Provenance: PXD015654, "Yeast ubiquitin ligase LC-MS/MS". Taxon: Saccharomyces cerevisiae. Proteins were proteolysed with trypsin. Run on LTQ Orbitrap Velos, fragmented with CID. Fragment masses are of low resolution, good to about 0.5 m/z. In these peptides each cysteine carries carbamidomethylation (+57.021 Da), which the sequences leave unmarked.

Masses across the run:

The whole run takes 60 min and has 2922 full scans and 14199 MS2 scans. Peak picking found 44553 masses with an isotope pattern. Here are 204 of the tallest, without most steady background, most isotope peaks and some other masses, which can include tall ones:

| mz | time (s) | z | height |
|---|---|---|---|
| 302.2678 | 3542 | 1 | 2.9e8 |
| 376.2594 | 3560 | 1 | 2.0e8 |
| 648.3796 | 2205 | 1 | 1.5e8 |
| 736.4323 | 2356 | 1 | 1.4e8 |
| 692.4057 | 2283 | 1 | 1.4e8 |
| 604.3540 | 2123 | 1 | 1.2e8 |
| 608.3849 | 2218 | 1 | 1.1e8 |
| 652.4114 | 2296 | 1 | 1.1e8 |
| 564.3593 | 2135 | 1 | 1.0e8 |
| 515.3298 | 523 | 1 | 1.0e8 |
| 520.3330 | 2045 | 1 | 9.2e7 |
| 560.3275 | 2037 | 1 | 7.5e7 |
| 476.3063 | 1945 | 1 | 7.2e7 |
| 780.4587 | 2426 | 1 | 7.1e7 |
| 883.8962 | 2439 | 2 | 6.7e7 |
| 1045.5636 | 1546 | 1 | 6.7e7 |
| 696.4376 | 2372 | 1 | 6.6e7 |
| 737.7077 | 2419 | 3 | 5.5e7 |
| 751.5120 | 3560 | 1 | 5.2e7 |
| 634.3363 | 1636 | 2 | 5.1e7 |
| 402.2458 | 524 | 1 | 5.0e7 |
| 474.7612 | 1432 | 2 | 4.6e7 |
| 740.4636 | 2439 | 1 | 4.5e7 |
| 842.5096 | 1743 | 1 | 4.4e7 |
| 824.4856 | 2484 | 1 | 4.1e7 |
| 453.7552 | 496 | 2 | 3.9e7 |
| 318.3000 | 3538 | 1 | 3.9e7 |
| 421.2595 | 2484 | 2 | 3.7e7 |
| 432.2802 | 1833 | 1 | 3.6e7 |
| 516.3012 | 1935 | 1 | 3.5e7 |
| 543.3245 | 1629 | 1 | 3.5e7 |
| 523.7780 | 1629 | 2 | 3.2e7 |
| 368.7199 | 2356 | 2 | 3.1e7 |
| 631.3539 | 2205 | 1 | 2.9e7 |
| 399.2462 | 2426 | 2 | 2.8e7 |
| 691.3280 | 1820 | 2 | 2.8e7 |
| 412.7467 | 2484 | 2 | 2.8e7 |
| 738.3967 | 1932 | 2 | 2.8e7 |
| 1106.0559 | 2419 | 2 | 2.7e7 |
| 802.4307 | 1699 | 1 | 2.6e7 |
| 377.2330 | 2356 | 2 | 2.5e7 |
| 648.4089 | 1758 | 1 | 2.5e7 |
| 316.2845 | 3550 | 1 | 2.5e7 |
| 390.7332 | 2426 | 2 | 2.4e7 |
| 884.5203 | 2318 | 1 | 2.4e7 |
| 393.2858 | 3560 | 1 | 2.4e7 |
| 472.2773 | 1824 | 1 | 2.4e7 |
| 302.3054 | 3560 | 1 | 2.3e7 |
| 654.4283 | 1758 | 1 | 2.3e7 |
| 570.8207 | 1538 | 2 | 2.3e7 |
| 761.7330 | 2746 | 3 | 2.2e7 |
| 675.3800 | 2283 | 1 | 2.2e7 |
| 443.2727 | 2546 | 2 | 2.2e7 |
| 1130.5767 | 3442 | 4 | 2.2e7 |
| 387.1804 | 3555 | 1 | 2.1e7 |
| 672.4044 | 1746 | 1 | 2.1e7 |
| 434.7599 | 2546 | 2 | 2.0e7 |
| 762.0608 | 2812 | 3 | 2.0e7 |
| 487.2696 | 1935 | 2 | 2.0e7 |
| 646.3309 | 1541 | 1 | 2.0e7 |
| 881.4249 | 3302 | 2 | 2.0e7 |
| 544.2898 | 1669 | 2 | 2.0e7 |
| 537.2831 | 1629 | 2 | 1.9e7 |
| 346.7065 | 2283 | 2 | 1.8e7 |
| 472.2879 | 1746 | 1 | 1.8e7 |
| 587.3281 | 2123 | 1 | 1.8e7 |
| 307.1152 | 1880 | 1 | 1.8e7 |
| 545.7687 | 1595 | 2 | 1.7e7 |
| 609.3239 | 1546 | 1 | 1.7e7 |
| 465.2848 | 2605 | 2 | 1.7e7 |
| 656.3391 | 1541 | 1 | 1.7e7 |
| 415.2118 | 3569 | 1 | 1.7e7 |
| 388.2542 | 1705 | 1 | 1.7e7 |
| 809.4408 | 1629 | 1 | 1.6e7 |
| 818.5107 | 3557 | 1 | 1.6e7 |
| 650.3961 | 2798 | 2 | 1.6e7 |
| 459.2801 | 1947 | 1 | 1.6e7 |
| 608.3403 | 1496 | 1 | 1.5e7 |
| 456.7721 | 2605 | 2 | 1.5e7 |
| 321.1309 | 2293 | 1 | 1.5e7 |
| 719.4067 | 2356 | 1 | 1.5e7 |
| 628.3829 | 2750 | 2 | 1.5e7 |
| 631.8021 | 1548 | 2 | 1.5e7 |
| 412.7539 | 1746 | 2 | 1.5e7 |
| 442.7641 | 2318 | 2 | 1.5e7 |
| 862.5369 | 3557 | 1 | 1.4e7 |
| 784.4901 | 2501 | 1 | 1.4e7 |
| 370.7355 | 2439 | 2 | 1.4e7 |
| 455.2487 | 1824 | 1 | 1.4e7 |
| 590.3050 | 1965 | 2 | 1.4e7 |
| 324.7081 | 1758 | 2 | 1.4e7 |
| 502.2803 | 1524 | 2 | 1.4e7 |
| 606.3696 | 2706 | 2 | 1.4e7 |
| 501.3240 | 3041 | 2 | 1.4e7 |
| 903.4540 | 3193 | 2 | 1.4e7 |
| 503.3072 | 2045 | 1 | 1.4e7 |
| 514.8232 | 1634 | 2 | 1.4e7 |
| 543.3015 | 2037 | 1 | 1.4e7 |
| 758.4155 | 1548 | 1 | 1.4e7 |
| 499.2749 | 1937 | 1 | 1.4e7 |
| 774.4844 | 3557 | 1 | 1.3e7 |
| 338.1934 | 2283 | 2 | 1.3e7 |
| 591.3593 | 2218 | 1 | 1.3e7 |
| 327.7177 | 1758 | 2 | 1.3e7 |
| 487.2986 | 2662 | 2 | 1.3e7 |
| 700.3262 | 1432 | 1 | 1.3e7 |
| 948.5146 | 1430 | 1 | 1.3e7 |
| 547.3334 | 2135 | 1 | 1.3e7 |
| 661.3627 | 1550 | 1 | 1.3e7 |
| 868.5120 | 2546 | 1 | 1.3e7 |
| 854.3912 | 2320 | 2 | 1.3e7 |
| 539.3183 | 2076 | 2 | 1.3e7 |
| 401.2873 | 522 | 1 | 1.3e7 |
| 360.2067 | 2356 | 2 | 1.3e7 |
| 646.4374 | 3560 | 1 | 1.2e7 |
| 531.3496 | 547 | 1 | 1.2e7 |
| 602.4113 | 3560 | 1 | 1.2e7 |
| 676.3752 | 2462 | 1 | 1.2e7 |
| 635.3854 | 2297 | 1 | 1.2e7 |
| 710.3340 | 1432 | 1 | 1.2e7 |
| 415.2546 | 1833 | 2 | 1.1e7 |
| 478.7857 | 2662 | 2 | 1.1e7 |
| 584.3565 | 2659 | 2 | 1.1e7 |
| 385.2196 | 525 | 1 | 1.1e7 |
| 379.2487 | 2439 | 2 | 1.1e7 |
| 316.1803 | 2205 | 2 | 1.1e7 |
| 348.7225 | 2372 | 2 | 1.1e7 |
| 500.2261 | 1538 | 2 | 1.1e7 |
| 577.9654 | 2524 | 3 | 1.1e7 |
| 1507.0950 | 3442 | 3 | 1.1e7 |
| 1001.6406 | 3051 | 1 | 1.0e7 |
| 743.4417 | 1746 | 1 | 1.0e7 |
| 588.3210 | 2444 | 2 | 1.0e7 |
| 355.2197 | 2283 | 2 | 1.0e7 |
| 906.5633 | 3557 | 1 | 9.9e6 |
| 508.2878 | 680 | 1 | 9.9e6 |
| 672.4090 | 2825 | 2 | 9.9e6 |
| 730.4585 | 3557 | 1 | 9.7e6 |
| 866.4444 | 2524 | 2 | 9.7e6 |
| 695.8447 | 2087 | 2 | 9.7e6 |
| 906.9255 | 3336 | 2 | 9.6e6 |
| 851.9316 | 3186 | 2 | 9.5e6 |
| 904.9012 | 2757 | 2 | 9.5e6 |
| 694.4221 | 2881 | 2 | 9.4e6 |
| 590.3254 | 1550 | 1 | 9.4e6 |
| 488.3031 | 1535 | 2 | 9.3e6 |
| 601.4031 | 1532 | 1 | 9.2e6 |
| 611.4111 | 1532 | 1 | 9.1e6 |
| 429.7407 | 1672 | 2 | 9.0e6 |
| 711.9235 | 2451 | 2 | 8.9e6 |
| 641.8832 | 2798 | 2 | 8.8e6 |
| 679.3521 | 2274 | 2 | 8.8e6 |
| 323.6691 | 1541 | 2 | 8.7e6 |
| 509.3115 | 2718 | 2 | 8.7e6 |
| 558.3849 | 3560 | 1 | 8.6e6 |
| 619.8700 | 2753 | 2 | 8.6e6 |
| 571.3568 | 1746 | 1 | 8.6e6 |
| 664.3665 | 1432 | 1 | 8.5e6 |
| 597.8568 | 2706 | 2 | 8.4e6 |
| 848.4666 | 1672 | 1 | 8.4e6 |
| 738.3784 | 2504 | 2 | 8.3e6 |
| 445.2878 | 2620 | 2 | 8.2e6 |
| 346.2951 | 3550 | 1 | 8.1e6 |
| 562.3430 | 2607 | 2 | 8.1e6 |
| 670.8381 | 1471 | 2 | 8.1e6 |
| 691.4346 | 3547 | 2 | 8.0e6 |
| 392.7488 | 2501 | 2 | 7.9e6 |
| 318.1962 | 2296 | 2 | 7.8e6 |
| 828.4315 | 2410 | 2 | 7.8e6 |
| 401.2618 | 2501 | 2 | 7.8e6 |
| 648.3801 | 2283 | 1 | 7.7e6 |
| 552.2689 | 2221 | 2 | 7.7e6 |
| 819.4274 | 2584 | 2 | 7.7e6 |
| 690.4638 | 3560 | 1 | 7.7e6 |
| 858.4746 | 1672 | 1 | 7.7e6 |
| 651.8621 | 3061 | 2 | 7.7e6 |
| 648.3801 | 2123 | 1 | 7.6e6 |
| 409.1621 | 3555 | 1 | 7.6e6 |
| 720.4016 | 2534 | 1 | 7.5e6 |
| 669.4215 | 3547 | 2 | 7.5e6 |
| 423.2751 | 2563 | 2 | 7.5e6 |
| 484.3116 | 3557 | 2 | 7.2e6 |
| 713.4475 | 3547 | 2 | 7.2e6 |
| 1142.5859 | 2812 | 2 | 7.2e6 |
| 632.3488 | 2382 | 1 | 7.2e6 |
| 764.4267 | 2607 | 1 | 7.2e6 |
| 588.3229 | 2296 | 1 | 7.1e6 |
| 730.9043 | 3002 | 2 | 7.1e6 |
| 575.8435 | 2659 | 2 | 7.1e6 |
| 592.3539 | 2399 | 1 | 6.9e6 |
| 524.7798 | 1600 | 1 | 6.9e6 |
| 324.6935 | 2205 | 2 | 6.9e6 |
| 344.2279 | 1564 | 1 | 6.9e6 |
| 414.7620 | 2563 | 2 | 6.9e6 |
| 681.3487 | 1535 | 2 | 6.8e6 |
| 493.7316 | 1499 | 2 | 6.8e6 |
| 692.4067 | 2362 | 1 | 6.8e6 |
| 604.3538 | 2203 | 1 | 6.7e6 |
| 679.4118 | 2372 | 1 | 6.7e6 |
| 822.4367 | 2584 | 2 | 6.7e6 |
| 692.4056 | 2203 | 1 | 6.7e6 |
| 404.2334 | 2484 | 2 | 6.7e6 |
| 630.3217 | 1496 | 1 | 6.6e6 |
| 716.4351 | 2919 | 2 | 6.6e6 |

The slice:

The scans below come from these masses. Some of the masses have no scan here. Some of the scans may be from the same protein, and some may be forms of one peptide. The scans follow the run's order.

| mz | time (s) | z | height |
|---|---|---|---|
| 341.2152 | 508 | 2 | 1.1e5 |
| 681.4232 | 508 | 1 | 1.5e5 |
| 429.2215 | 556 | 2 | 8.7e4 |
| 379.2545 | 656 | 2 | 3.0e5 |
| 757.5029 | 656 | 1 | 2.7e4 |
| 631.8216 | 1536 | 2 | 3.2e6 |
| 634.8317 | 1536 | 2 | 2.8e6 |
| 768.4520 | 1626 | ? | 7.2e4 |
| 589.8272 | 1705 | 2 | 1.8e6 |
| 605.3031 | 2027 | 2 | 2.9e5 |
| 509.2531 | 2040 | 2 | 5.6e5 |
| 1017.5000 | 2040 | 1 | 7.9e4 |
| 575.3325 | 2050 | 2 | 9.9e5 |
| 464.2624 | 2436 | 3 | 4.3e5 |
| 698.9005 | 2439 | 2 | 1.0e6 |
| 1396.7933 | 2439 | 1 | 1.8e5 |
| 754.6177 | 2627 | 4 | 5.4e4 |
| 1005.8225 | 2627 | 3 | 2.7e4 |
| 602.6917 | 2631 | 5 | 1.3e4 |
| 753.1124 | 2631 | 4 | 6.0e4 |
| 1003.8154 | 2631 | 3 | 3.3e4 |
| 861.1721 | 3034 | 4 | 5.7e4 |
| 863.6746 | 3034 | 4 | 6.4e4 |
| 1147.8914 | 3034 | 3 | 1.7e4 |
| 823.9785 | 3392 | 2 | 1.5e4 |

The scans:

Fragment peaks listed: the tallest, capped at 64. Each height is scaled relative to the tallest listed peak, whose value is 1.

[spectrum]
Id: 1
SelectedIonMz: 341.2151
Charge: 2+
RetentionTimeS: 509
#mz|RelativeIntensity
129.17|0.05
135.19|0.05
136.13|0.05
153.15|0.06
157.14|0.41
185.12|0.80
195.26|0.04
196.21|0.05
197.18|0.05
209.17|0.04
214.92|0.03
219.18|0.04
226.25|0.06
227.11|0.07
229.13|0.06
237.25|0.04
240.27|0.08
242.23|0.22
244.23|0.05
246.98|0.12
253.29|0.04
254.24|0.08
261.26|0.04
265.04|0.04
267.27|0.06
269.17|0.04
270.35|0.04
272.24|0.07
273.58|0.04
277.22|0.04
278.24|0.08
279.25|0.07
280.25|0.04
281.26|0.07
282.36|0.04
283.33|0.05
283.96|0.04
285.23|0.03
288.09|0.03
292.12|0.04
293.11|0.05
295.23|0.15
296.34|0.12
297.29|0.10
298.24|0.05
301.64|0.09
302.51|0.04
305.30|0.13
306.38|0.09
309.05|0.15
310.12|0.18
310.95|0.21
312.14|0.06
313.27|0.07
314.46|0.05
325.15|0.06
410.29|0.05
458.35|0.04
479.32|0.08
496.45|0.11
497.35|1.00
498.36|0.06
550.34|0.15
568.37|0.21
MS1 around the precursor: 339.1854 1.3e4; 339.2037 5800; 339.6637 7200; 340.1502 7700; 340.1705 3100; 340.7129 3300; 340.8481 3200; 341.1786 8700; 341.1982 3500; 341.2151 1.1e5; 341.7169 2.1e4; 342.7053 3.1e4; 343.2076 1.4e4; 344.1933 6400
Potential peptides:
* LASGVTK[+6.0201]: 0.98
Source protein: Homocysteine/cysteine synthase (MET17, P06106)
Labelled peaks: {"y5": 497.35, "b2": 185.12, "a2": 157.14, "y6": 568.37, "y6-18": 550.34, "y2 or b3-18": 254.24, "y5-18": 479.32, "b3": 272.24, "y1": 153.15, "y5 M+1": 498.36, "y1-17": 136.13, "a3": 244.23, "y1-18": 135.19}

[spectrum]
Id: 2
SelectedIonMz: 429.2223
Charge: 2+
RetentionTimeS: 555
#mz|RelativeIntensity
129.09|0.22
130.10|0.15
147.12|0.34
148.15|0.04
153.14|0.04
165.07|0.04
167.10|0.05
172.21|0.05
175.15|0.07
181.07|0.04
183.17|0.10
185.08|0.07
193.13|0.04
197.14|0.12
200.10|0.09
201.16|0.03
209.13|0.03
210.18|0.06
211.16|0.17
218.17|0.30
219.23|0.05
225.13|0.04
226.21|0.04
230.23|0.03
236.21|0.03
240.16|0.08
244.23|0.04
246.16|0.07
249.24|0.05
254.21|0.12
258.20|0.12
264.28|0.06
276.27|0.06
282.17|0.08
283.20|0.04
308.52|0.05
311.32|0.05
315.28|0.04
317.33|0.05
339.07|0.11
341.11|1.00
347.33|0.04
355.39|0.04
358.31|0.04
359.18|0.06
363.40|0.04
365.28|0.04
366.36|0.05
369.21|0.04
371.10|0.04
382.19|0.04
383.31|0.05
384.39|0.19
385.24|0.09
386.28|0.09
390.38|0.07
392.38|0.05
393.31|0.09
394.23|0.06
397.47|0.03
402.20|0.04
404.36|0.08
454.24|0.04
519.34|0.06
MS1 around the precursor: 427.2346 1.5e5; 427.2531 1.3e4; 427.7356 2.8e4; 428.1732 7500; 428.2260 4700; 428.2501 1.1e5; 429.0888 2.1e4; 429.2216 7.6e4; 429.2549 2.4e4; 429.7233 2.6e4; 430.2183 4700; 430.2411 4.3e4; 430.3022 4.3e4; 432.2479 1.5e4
Potential peptides:
* [-17.0265]-QLNDKEK: 0.95
Source protein: Homocysteine/cysteine synthase (MET17, P06106)
Labelled peaks: {"y1": 147.12, "y1-18": 129.09, "y2-18": 258.20, "a2": 197.14, "b3": 339.07, "y3": 404.36, "y2": 276.27, "y4": 519.34, "b2": 225.13, "b4": 454.24}

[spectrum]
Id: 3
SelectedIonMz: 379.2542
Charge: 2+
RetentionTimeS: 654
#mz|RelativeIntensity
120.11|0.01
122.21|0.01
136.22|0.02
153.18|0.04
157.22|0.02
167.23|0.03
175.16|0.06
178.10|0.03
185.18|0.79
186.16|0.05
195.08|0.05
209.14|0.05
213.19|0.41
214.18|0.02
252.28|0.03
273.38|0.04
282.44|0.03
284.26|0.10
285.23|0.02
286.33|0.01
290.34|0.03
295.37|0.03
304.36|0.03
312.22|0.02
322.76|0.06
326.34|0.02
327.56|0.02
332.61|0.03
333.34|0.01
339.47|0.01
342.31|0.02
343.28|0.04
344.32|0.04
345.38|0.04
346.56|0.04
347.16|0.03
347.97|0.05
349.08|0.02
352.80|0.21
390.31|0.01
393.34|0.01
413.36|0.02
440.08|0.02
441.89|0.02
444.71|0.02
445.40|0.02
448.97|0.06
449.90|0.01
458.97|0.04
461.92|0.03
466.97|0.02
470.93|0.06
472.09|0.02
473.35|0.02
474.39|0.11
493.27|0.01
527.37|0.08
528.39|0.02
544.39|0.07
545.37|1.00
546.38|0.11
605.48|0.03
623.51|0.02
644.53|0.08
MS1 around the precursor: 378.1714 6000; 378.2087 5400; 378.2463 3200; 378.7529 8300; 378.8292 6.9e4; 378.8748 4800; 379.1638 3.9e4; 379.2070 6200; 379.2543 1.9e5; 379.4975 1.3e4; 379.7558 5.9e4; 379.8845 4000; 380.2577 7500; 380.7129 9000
Potential peptides:
* IVAIAHK[+6.0201]: 0.95
Source protein: Homocysteine/cysteine synthase (MET17, P06106)
Labelled peaks: {"y5": 545.37, "a2": 185.18, "b2": 213.19, "y5 M+1": 546.38, "y4": 474.39, "b3": 284.26, "y6": 644.53, "y5-18": 527.37, "y6^2": 322.76, "y3-17": 344.32, "y3-18": 343.28, "y1": 153.18, "b6": 605.48, "y2": 290.34}

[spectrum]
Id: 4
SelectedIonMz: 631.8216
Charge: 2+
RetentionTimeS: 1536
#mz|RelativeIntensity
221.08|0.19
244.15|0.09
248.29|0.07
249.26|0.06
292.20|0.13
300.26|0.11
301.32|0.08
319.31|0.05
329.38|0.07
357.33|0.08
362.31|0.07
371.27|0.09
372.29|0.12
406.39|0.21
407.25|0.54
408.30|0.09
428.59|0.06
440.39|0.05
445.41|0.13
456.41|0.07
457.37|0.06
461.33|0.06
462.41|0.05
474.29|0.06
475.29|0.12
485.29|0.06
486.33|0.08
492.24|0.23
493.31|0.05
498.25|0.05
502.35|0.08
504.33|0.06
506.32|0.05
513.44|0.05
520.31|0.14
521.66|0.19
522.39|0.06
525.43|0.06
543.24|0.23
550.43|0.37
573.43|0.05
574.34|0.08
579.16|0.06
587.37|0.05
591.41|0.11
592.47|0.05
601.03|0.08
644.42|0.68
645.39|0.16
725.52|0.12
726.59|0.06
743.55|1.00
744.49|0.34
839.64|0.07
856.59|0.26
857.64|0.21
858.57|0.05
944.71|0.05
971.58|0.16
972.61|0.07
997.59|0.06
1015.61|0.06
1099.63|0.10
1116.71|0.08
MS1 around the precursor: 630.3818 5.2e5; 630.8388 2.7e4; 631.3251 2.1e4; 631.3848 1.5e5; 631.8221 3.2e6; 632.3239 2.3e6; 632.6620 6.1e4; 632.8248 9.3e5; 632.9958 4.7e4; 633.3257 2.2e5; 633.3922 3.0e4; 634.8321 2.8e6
Potential peptides:
* YGADIVTHSATK: 0.99
Source protein: Homocysteine/cysteine synthase (MET17, P06106)
Labelled peaks: {"y7": 743.55, "y6": 644.42, "b4": 407.25, "y11^2": 550.43, "y7 M+1": 744.49, "y8": 856.59, "a5": 492.24, "y5": 543.24, "y4": 406.39, "b2": 221.08, "y9": 971.58, "y6 M+1": 645.39, "b5": 520.31, "b3": 292.20, "y7-18": 725.52, "y7^2": 372.29, "a6": 591.41, "y11": 1099.63, "b4 M+1": 408.30, "y9^2": 486.33, "b5-18": 502.35, "b11": 1116.71, "y2": 248.29, "y9 M+1": 972.61, "b10": 1015.61, "y5-18": 525.43, "b10-18": 997.59, "y7-18 M+1": 726.59, "y3": 319.31}

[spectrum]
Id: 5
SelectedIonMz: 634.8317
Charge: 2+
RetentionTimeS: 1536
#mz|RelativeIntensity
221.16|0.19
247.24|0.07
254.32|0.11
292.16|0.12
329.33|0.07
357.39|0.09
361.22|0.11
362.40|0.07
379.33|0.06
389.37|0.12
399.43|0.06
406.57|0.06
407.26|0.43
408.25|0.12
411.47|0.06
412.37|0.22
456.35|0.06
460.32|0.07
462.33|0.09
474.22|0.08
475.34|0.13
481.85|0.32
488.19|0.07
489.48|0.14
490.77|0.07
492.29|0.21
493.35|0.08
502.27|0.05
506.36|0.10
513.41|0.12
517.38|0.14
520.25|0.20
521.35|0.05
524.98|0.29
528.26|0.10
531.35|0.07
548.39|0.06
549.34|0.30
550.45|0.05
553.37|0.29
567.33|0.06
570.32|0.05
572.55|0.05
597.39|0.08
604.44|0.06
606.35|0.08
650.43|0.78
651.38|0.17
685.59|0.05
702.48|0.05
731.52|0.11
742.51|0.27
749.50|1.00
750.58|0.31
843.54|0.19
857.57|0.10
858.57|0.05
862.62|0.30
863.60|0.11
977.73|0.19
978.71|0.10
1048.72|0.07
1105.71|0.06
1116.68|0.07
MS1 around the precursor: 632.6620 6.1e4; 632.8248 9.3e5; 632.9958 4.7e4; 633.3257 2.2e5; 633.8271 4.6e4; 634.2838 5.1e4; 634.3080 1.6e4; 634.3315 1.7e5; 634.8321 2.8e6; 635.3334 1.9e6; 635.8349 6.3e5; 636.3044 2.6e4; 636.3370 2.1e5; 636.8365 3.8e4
Relative to scan 4, the neutral mass is about 6.02 Da heavier. Recurring here: scan 4's b2, b3, b4, b5 and b11. Shifted by that mass: that scan's y2 to 254.32, y4 to 412.37, y5 to 549.34, y6 to 650.43, y7 to 749.50.
Potential peptides:
* YGADIVTHSATK[+6.0201]: 0.99
Source protein: Homocysteine/cysteine synthase (MET17, P06106)
Labelled peaks: {"y7": 749.50, "y6": 650.43, "b4": 407.26, "y7 M+1": 750.58, "y5": 549.34, "y8": 862.62, "y10^2": 524.98, "y11^2": 553.37, "y4": 412.37, "a5": 492.29, "b5": 520.25, "b2": 221.16, "y9": 977.73, "y6 M+1": 651.38, "y9^2": 489.48, "b3": 292.16, "b4 M+1": 408.25, "y2": 254.32, "y7-18": 731.52, "y8 M+1": 863.60, "y9 M+1": 978.71, "b8": 857.57, "b11": 1116.68, "y5-18": 531.35, "y10": 1048.72, "y11": 1105.71, "a4": 379.33, "b8 M+1": 858.57, "b5 M+1": 521.35, "y5 M+1": 550.45, "b5-18": 502.27, "b7-18": 702.48}

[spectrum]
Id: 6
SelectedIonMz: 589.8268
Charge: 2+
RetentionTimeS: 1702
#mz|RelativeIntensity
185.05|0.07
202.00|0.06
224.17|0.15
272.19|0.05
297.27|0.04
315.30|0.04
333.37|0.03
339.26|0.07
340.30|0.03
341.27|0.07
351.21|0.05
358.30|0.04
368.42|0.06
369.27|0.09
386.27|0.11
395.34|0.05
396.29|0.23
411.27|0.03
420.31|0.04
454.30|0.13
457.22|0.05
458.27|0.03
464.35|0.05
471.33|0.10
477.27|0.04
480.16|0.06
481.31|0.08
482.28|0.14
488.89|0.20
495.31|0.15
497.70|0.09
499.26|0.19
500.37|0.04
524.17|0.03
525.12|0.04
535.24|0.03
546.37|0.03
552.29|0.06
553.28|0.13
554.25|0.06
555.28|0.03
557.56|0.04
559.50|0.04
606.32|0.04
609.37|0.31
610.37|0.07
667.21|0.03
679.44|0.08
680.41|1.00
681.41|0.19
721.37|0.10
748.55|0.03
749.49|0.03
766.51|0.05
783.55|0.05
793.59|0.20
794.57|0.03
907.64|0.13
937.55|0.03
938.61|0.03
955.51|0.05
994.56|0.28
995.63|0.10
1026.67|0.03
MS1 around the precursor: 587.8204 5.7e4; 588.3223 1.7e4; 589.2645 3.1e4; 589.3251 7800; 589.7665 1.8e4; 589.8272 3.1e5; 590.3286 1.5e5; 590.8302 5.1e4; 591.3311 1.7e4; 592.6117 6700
Potential peptides:
* LASNLANVGDAK[+6.0201]: 0.99
Source protein: Homocysteine/cysteine synthase (MET17, P06106)
Labelled peaks: {"y7": 680.41, "y6": 609.37, "y10": 994.56, "y4": 396.29, "y10-18^2": 488.89, "y8": 793.59, "b5": 499.26, "y7 M+1": 681.41, "y2": 224.17, "y5": 495.31, "b5-17": 482.28, "y9^2": 454.30, "b6-17": 553.28, "y9": 907.64, "b4": 386.27, "y10 M+1": 995.63, "a5": 471.33, "b4-17": 369.27, "y10^2": 497.70, "b5-18": 481.31, "y3": 339.26, "y6 M+1": 610.37, "b6-17 M+1": 554.25, "b6-18": 552.29, "b3": 272.19, "b8": 783.55, "b10": 955.51, "b8-17": 766.51, "a4": 358.30, "y5-18": 477.27, "b5 M+1": 500.37, "y8 M+1": 794.57, "b10-18": 937.55, "b11": 1026.67}

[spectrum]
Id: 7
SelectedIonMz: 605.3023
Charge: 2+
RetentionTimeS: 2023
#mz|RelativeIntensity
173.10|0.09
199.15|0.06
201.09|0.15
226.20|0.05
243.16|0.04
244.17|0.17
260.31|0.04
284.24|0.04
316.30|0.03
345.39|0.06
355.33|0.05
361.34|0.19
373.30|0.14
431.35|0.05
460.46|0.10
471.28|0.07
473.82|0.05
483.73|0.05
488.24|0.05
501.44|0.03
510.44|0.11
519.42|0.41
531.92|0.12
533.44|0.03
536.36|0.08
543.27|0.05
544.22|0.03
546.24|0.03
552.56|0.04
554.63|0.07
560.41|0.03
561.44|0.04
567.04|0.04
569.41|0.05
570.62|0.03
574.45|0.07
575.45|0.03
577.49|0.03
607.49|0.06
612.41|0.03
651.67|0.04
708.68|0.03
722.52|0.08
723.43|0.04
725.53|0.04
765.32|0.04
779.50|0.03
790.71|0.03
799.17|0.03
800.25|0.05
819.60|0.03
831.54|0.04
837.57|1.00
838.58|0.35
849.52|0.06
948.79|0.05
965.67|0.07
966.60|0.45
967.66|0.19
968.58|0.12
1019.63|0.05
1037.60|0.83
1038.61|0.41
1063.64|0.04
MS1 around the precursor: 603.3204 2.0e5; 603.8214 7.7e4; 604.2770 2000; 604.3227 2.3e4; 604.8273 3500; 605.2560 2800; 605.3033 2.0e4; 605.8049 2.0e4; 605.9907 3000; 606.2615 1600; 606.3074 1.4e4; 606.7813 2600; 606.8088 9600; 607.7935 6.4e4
Potential peptides:
* FPWKDYPEK: 0.95
Source protein: Homocysteine/cysteine synthase (MET17, P06106)
Labelled peaks: {"b6": 837.57, "y4-17": 519.42, "b6 M+1": 838.58, "y3": 373.30, "y8^2": 531.92, "y4": 536.36, "y7": 965.67, "y3-18": 355.33, "b3": 431.35, "b8": 1063.64, "y6": 779.50, "b6-18": 819.60}

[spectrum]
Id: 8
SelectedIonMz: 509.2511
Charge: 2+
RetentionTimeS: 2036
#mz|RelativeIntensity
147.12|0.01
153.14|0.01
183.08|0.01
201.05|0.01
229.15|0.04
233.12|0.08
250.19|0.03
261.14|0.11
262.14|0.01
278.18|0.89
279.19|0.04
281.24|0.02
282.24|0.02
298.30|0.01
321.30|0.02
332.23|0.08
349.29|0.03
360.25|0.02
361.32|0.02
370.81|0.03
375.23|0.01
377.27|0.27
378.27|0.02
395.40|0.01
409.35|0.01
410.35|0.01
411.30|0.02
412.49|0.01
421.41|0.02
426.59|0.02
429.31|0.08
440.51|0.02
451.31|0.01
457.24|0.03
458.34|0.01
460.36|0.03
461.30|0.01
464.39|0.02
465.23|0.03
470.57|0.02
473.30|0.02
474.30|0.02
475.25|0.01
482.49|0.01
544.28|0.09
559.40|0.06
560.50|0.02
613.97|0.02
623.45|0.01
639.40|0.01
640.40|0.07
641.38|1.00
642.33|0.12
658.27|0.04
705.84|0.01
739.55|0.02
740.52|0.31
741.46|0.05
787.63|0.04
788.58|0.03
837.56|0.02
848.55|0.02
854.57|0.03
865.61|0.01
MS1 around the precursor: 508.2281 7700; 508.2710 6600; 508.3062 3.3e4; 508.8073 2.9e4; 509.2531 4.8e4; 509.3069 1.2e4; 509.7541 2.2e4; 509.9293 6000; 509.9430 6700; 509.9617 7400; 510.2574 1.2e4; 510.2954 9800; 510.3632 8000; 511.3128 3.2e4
Potential peptides:
* YNVPDFEK[+6.0201]: 0.99
Source protein: Homocysteine/cysteine synthase (MET17, P06106)
Labelled peaks: {"y5": 641.38, "b2": 278.18, "y6": 740.52, "b3": 377.27, "y5 M+1": 642.33, "b2-17": 261.14, "y4": 544.28, "y3": 429.31, "y6 M+1": 741.46, "y7": 854.57, "a3": 349.29, "y6^2": 370.81, "a2": 250.19, "b4-17": 457.24, "b3 M+1": 378.27, "b3-17": 360.25}

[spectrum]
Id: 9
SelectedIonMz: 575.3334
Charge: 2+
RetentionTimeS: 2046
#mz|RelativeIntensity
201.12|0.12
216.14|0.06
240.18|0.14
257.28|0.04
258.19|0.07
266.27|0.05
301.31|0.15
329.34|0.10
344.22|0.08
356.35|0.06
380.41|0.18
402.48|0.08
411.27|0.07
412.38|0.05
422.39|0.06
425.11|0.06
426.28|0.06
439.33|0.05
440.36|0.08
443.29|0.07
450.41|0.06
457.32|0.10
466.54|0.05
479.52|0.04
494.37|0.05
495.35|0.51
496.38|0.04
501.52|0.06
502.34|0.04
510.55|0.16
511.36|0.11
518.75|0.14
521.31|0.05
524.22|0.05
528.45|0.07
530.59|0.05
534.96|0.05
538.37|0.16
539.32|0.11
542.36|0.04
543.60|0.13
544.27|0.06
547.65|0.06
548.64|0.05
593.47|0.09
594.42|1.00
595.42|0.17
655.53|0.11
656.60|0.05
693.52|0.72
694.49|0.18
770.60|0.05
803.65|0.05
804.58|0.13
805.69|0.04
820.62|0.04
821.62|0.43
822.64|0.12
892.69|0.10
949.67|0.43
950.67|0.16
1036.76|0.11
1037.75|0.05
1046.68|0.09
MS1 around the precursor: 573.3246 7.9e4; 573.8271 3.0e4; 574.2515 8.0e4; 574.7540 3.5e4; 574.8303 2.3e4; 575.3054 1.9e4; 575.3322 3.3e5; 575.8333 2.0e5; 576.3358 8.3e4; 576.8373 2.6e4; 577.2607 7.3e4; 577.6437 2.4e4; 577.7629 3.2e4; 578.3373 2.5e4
Potential peptides:
* LSGAQVVDNLK[+6.0201]: 0.99
Source protein: Homocysteine/cysteine synthase (MET17, P06106)
Labelled peaks: {"y5": 594.42, "y6": 693.52, "y4": 495.35, "y7": 821.62, "y9": 949.67, "y3": 380.41, "y6 M+1": 694.49, "y5 M+1": 595.42, "b6-18": 538.37, "y9 M+1": 950.67, "a4": 301.31, "b3-18": 240.18, "y7-17": 804.58, "b2": 201.12, "y7 M+1": 822.64, "b7": 655.53, "y10": 1036.76, "b5": 457.32, "y8": 892.69, "b4": 329.34, "b5-17": 440.36, "b3": 258.19, "a6": 528.45, "b8": 770.60, "y2": 266.27, "y10 M+1": 1037.75, "b5-18": 439.33, "b7 M+1": 656.60, "y7-18": 803.65, "y4 M+1": 496.38, "y7-17 M+1": 805.69}

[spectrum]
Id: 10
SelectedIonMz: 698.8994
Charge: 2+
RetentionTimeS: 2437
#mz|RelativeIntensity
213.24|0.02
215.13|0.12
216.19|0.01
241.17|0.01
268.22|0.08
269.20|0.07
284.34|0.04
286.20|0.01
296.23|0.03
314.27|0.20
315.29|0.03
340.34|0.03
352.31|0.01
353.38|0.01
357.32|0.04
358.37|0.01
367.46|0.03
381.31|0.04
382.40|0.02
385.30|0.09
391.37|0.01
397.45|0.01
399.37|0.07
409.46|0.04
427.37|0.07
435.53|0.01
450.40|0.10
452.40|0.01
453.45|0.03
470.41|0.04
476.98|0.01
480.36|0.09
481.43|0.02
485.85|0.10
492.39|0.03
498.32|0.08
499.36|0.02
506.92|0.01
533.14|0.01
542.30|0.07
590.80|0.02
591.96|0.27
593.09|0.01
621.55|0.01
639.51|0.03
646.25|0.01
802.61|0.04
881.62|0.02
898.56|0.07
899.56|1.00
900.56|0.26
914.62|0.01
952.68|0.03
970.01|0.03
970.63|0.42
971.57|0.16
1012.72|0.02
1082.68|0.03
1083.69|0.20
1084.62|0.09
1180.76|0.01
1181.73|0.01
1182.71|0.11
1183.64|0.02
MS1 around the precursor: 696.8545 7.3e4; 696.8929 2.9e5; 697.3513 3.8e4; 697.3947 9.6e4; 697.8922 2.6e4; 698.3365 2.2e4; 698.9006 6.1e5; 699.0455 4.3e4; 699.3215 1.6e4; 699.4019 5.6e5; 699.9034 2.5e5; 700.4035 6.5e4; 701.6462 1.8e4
Potential peptides:
* TLVIAPYFTTHK[+6.0201]: 0.99
Source protein: Homocysteine/cysteine synthase (MET17, P06106)
Labelled peaks: {"y7": 899.56, "y8": 970.63, "y10^2": 591.96, "y7 M+1": 900.56, "b3": 314.27, "y9": 1083.69, "y8 M+1": 971.57, "b2": 215.13, "y10": 1182.71, "y7^2": 450.40, "y8^2": 485.85, "b5-18": 480.36, "y9 M+1": 1084.62, "b5": 498.32, "y9^2": 542.30, "b4": 427.37, "a4": 399.37, "a5": 470.41, "y6": 802.61, "b4-18": 409.46, "y5": 639.51, "y4": 492.39, "b3-18": 296.23, "y8-18": 952.68, "y7-18": 881.62, "b5 M+1": 499.36, "b5-18 M+1": 481.43, "y10 M+1": 1183.64}

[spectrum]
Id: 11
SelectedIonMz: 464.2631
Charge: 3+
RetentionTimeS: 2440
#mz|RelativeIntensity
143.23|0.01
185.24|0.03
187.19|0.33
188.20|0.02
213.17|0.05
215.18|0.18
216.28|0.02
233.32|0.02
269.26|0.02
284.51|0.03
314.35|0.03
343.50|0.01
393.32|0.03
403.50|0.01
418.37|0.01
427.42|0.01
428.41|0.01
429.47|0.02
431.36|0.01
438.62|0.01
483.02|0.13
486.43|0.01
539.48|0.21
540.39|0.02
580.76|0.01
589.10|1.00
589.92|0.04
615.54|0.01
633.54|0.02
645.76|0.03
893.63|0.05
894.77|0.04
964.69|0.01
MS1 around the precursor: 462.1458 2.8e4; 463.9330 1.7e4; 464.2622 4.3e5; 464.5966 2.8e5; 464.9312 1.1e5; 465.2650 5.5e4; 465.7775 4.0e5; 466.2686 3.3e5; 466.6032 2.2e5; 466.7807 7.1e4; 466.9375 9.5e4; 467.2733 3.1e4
Relative to scan 10, this peptide measures about 6.02 Da lighter. Recurring here: that scan's b2, b3 and b4. Shifted by that mass, divided by the ion's charge: scan 10's y4 to 486.43, y5 to 633.54, y7 to 893.63, y8^2 to 483.02, y9^2 to 539.48.
Potential peptides:
* TLVIAPYFTTHK: 0.99
Source protein: Homocysteine/cysteine synthase (MET17, P06106)
Labelled peaks: {"y10^2": 589.10, "a2": 187.19, "y9^2": 539.48, "b2": 215.18, "y8^2": 483.02, "y7": 893.63, "b3": 314.35, "y2": 284.51, "y11^2": 645.76, "y10^3": 393.32, "y5": 633.54, "y4": 486.43, "b4": 427.42}

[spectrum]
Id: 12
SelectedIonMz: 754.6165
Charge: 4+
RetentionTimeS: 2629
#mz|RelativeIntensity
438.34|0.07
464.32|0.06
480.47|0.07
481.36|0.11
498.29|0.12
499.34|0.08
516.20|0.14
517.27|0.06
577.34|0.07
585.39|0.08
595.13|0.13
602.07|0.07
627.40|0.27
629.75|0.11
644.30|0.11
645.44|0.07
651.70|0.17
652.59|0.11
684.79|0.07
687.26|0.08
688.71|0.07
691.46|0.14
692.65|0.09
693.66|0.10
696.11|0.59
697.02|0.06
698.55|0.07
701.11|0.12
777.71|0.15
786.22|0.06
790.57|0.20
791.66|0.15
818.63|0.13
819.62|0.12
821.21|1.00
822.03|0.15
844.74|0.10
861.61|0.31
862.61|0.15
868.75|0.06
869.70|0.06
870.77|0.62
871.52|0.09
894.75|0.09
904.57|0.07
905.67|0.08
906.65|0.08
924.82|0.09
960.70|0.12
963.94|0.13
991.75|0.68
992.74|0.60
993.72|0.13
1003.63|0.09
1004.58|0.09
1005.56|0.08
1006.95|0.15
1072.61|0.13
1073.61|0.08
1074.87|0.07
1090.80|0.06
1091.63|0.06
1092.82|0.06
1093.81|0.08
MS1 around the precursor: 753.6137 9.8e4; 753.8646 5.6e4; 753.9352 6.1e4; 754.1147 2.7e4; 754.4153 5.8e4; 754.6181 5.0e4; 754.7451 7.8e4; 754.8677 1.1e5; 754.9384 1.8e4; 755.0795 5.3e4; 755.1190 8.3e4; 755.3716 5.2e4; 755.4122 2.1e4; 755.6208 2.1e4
Potential peptides:
* WLEQSPYVSWVSYPGLASHSHHENAK[+6.0201]: 0.90
Source protein: Homocysteine/cysteine synthase (MET17, P06106)
Labelled peaks: {"y15^2": 821.21, "y16^2": 870.77, "y13^2": 696.11, "y16-18^2 or b14^2": 861.61, "y18^2": 1006.95, "y14^2": 777.71, "y17^2": 963.94, "b9-18": 1072.61, "b5": 644.30, "b8": 1003.63, "b9-18 M+1": 1073.61, "b7": 904.57}

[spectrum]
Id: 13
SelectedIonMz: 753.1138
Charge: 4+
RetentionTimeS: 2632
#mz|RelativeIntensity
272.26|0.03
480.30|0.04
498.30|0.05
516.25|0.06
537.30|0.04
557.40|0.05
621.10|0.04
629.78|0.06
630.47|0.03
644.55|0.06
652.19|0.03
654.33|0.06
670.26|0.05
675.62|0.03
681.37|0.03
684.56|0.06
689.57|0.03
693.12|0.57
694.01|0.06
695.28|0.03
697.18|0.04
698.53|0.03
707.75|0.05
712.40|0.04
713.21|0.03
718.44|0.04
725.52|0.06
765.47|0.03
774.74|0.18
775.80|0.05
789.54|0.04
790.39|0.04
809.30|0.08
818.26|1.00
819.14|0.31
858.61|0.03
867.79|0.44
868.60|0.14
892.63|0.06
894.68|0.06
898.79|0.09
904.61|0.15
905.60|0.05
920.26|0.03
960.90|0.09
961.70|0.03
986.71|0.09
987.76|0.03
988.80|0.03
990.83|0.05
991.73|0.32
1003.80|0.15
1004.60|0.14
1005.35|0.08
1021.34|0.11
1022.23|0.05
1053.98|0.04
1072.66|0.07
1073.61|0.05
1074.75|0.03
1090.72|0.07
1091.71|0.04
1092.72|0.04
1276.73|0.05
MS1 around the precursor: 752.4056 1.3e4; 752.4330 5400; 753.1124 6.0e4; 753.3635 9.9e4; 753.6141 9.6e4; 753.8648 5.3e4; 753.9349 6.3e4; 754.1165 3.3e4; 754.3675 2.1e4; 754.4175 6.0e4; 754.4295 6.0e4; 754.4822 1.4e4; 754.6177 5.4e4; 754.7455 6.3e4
Against scan 12, the neutral mass is about 6.01 Da lighter. The peaks in common include scan 12's b7 and b8. Moved by the same mass, divided by the ion's charge: that scan's y13^2 to 693.12, y14^2 to 774.74, y15^2 to 818.26, y16^2 to 867.79, y17^2 to 960.90.
Potential peptides:
* WLEQSPYVSWVSYPGLASHSHHENAK: 0.90
Source protein: Homocysteine/cysteine synthase (MET17, P06106)
Labelled peaks: {"y15^2": 818.26, "y13^2": 693.12, "y16^2": 867.79, "y14^2": 774.74, "b7": 904.61, "b8": 1003.80, "b8-17": 986.71, "y17^2": 960.90, "y15-18^2": 809.30, "b9": 1090.72, "b9-18": 1072.66, "b10": 1276.73, "b4": 557.40, "b7 M+1": 905.60, "b9 M+1": 1091.71, "y19^2": 1053.98, "b8-17 M+1": 987.76, "a2": 272.26}

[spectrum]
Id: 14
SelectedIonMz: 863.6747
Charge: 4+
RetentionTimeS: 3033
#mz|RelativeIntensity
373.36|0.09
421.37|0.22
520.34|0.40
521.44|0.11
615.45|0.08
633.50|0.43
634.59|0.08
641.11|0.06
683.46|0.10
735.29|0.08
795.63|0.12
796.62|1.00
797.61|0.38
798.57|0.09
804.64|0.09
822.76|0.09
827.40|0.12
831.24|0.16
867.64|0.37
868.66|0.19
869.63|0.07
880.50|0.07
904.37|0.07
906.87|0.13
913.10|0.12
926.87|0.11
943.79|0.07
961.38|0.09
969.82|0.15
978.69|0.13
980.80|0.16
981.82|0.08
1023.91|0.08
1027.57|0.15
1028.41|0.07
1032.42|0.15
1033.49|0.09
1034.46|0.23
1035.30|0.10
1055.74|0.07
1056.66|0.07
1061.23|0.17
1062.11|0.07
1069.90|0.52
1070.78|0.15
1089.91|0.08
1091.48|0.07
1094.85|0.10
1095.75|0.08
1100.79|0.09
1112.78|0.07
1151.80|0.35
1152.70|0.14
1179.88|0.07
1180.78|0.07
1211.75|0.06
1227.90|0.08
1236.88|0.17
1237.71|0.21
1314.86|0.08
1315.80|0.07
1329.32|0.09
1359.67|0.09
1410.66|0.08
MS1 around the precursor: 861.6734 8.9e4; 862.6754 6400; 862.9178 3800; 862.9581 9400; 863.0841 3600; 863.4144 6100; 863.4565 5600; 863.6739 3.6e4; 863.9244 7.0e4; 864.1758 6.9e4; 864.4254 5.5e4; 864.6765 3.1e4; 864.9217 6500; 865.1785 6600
Potential peptides:
* FPQFSQPAEGYHGTIYNEAYGNLAYIVHVR[+10.0083]: 0.99
Source protein: Homocysteine/cysteine synthase (MET17, P06106)
Labelled peaks: {"y6": 796.62, "b19^2": 1069.90, "y5": 633.50, "b4 or y4": 520.34, "y6 M+1": 797.61, "y7": 867.64, "y10": 1151.80, "b18^2": 1034.46, "y3": 421.37, "y7 M+1": 868.66, "b22^2": 1236.88, "b15^2": 831.24, "y8": 980.80, "y27^3": 1027.57, "y18^2": 1032.42, "b17^2": 969.82, "y10 M+1": 1152.70, "y24^3": 906.87, "y9": 1094.85, "b3": 373.36, "y19^2": 1100.79, "y8 M+1": 981.82, "y9 M+1": 1095.75, "y11": 1314.86, "y5 M+1": 634.59, "y5-18": 615.45, "y11 M+1": 1315.80, "b21^2": 1179.88}

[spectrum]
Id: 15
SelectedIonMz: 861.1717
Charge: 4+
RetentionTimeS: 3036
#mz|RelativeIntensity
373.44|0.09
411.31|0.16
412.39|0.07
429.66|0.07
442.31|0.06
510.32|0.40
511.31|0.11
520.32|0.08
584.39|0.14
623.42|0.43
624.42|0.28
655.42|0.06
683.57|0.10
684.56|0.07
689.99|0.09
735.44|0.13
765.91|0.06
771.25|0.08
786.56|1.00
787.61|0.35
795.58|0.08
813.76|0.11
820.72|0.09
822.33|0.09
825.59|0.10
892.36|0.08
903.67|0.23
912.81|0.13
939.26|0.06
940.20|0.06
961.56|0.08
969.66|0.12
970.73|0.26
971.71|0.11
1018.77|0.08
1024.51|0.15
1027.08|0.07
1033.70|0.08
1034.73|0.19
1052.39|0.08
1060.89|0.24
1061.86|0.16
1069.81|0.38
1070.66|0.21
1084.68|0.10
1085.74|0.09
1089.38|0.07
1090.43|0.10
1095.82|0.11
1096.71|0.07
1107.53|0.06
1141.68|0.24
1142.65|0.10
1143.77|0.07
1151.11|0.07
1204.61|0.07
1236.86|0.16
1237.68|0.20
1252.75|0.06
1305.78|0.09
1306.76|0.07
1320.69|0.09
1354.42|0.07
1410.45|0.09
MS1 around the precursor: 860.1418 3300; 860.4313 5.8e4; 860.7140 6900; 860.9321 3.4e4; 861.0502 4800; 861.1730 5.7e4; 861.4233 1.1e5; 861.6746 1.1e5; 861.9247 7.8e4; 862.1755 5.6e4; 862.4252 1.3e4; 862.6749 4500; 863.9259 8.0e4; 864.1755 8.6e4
Against scan 14, this peptide measures about 10.01 Da lighter. The peaks in common include scan 14's b17^2, b19^2 and b22^2. Shifted by that mass: that scan's y3 to 411.31, y5 to 623.42, y6 to 786.56, y8 to 970.73, y9 to 1084.68.
Potential peptides:
* FPQFSQPAEGYHGTIYNEAYGNLAYIVHVR: 0.99
Source protein: Homocysteine/cysteine synthase (MET17, P06106)
Labelled peaks: {"y6": 786.56, "y5": 623.42, "y4": 510.32, "b19^2": 1069.81, "y6 M+1": 787.61, "y8": 970.73, "y10": 1141.68, "y3": 411.31, "b22^2": 1236.86, "b16^2": 912.81, "b6": 735.44, "b17^2": 969.66, "y19^2": 1095.82, "y8 M+1": 971.71, "y4 M+1": 511.31, "y10 M+1": 1142.65, "y9": 1084.68, "b25^2": 1410.45, "y23^2": 1305.78, "b4": 520.32, "b20^2": 1151.11, "y24^2": 1354.42, "y18^2": 1027.08, "b11": 1252.75}

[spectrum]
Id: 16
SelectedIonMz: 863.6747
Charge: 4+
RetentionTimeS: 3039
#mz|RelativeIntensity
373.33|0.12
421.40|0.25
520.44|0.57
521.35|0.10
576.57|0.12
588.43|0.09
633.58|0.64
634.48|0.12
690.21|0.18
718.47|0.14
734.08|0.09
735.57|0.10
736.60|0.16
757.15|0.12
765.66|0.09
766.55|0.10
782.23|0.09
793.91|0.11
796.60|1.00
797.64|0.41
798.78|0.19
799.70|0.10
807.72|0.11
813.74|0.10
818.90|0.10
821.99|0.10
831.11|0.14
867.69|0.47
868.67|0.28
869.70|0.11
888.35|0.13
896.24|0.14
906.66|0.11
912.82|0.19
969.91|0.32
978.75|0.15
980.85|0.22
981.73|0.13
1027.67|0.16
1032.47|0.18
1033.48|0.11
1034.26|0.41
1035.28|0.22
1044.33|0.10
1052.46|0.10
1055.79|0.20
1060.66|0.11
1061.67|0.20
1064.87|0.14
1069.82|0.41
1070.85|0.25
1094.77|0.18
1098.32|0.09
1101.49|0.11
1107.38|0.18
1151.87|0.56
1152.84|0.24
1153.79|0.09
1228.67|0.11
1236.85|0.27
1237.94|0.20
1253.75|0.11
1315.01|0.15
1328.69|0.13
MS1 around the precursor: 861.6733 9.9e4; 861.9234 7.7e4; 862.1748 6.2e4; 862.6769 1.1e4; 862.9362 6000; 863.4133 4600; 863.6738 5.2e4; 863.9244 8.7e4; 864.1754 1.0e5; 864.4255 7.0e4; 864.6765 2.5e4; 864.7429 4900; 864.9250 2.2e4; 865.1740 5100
The same precursor as scan 14 and at about the same time. Shared peaks include that scan's y5, y6, y7, y8, y9, y10, y11 and y18^2.
Potential peptides:
* FPQFSQPAEGYHGTIYNEAYGNLAYIVHVR[+10.0083]: 0.99
Source protein: Homocysteine/cysteine synthase (MET17, P06106)
Labelled peaks: {"y6": 796.60, "y5": 633.58, "y4 or b4": 520.44, "y10": 1151.87, "y7": 867.69, "b18^2": 1034.26, "b19^2": 1069.82, "y6 M+1": 797.64, "b17^2": 969.91, "y7 M+1": 868.67, "b22^2": 1236.85, "y3": 421.40, "y10 M+1": 1152.84, "y8": 980.85, "a10": 1061.67, "b16^2": 912.82, "y18^2": 1032.47, "y9": 1094.77, "y11": 1315.01, "b15^2": 831.11, "b6-17": 718.47, "b24^2": 1328.69, "y8 M+1": 981.73, "y5 M+1": 634.48, "b3": 373.33, "y10^2": 576.57, "b19-18^2": 1060.66, "b15-18^2": 821.99, "b6": 735.57}

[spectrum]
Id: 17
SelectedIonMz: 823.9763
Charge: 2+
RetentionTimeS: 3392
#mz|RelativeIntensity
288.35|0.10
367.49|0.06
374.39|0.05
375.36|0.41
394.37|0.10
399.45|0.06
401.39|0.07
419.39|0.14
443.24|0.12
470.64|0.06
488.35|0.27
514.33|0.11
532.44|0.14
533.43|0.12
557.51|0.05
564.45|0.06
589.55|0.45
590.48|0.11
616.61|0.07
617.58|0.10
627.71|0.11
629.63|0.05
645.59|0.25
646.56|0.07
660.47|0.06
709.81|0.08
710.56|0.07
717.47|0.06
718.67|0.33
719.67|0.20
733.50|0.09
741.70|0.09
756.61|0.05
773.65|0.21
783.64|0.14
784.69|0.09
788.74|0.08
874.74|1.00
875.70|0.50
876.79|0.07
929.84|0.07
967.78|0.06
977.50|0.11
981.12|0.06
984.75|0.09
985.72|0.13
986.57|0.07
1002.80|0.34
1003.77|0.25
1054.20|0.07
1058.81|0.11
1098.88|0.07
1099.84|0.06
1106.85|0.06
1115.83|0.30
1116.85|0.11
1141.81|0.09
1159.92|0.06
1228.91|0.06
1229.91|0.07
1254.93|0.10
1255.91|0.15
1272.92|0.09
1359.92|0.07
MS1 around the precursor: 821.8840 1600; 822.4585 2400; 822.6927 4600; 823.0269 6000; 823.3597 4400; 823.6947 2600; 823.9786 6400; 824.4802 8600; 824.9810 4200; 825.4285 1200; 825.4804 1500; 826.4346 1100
Potential peptides:
* ASFLLLQGVETLSLR: 0.99
Source protein: Homocysteine/cysteine synthase (MET17, P06106)
Labelled peaks: {"y8": 874.74, "y8 M+1": 875.70, "y5": 589.55, "y3": 375.36, "y9": 1002.80, "y6": 718.67, "y10": 1115.83, "y4": 488.35, "b6": 645.59, "y9 M+1": 1003.77, "b7": 773.65, "y6 M+1": 719.67, "b12-17": 1255.91, "b5": 532.44, "b4": 419.39, "y9-17": 985.72, "b6-18": 627.71, "b5-18": 514.33, "y5 M+1": 590.48, "y10 M+1": 1116.85, "b10": 1058.81, "a6": 617.58, "y2 or b3-18": 288.35, "b12-18": 1254.93, "y9-18": 984.75, "b12": 1272.92, "b11-18": 1141.81, "y14^2": 788.74, "b6 M+1": 646.56, "b4-18": 401.39, "y10-17": 1098.88, "b13": 1359.92, "b9": 929.84, "y9-17 M+1": 986.57, "b11": 1159.92, "y11": 1228.91, "y4-18": 470.64, "y10-17 M+1": 1099.84, "b7-17": 756.61}

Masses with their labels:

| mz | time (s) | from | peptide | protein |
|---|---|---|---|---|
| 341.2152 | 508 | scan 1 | LASGVTK[+6.0201] | MET17 |
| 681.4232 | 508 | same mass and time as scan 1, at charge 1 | LASGVTK[+6.0201] | MET17 |
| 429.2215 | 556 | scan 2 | [-17.0265]-QLNDKEK | MET17 |
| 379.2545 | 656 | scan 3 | IVAIAHK[+6.0201] | MET17 |
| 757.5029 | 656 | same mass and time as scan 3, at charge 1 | IVAIAHK[+6.0201] | MET17 |
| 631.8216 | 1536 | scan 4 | YGADIVTHSATK | MET17 |
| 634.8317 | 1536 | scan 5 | YGADIVTHSATK[+6.0201] | MET17 |
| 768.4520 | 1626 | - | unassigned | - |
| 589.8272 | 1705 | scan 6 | LASNLANVGDAK[+6.0201] | MET17 |
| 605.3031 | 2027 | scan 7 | FPWKDYPEK | MET17 |
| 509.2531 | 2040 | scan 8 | YNVPDFEK[+6.0201] | MET17 |
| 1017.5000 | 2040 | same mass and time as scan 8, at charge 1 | YNVPDFEK[+6.0201] | MET17 |
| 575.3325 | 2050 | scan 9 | LSGAQVVDNLK[+6.0201] | MET17 |
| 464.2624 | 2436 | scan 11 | TLVIAPYFTTHK | MET17 |
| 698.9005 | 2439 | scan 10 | TLVIAPYFTTHK[+6.0201] | MET17 |
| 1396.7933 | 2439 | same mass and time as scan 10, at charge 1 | TLVIAPYFTTHK[+6.0201] | MET17 |
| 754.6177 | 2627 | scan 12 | WLEQSPYVSWVSYPGLASHSHHENAK[+6.0201] | MET17 |
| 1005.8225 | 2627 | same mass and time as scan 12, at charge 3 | WLEQSPYVSWVSYPGLASHSHHENAK[+6.0201] | MET17 |
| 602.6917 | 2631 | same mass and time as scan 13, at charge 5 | WLEQSPYVSWVSYPGLASHSHHENAK | MET17 |
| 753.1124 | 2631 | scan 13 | WLEQSPYVSWVSYPGLASHSHHENAK | MET17 |
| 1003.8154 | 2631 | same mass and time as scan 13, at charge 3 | WLEQSPYVSWVSYPGLASHSHHENAK | MET17 |
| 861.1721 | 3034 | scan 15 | FPQFSQPAEGYHGTIYNEAYGNLAYIVHVR | MET17 |
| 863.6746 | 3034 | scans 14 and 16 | FPQFSQPAEGYHGTIYNEAYGNLAYIVHVR[+10.0083] | MET17 |
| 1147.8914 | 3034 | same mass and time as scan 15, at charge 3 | FPQFSQPAEGYHGTIYNEAYGNLAYIVHVR | MET17 |
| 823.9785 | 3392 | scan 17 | ASFLLLQGVETLSLR | MET17 |

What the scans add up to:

- Scans 1, 2, 3, 4, 5, 6, 7, 8, 9, 10, 11, 12, 13, 14, 15, 16 and 17: 12 peptides of Homocysteine/cysteine synthase (MET17, P06106). These scans cover residues 161-175, 198-209, 228-266, 281-295, 309-334 and 364-412 of its 444 residues.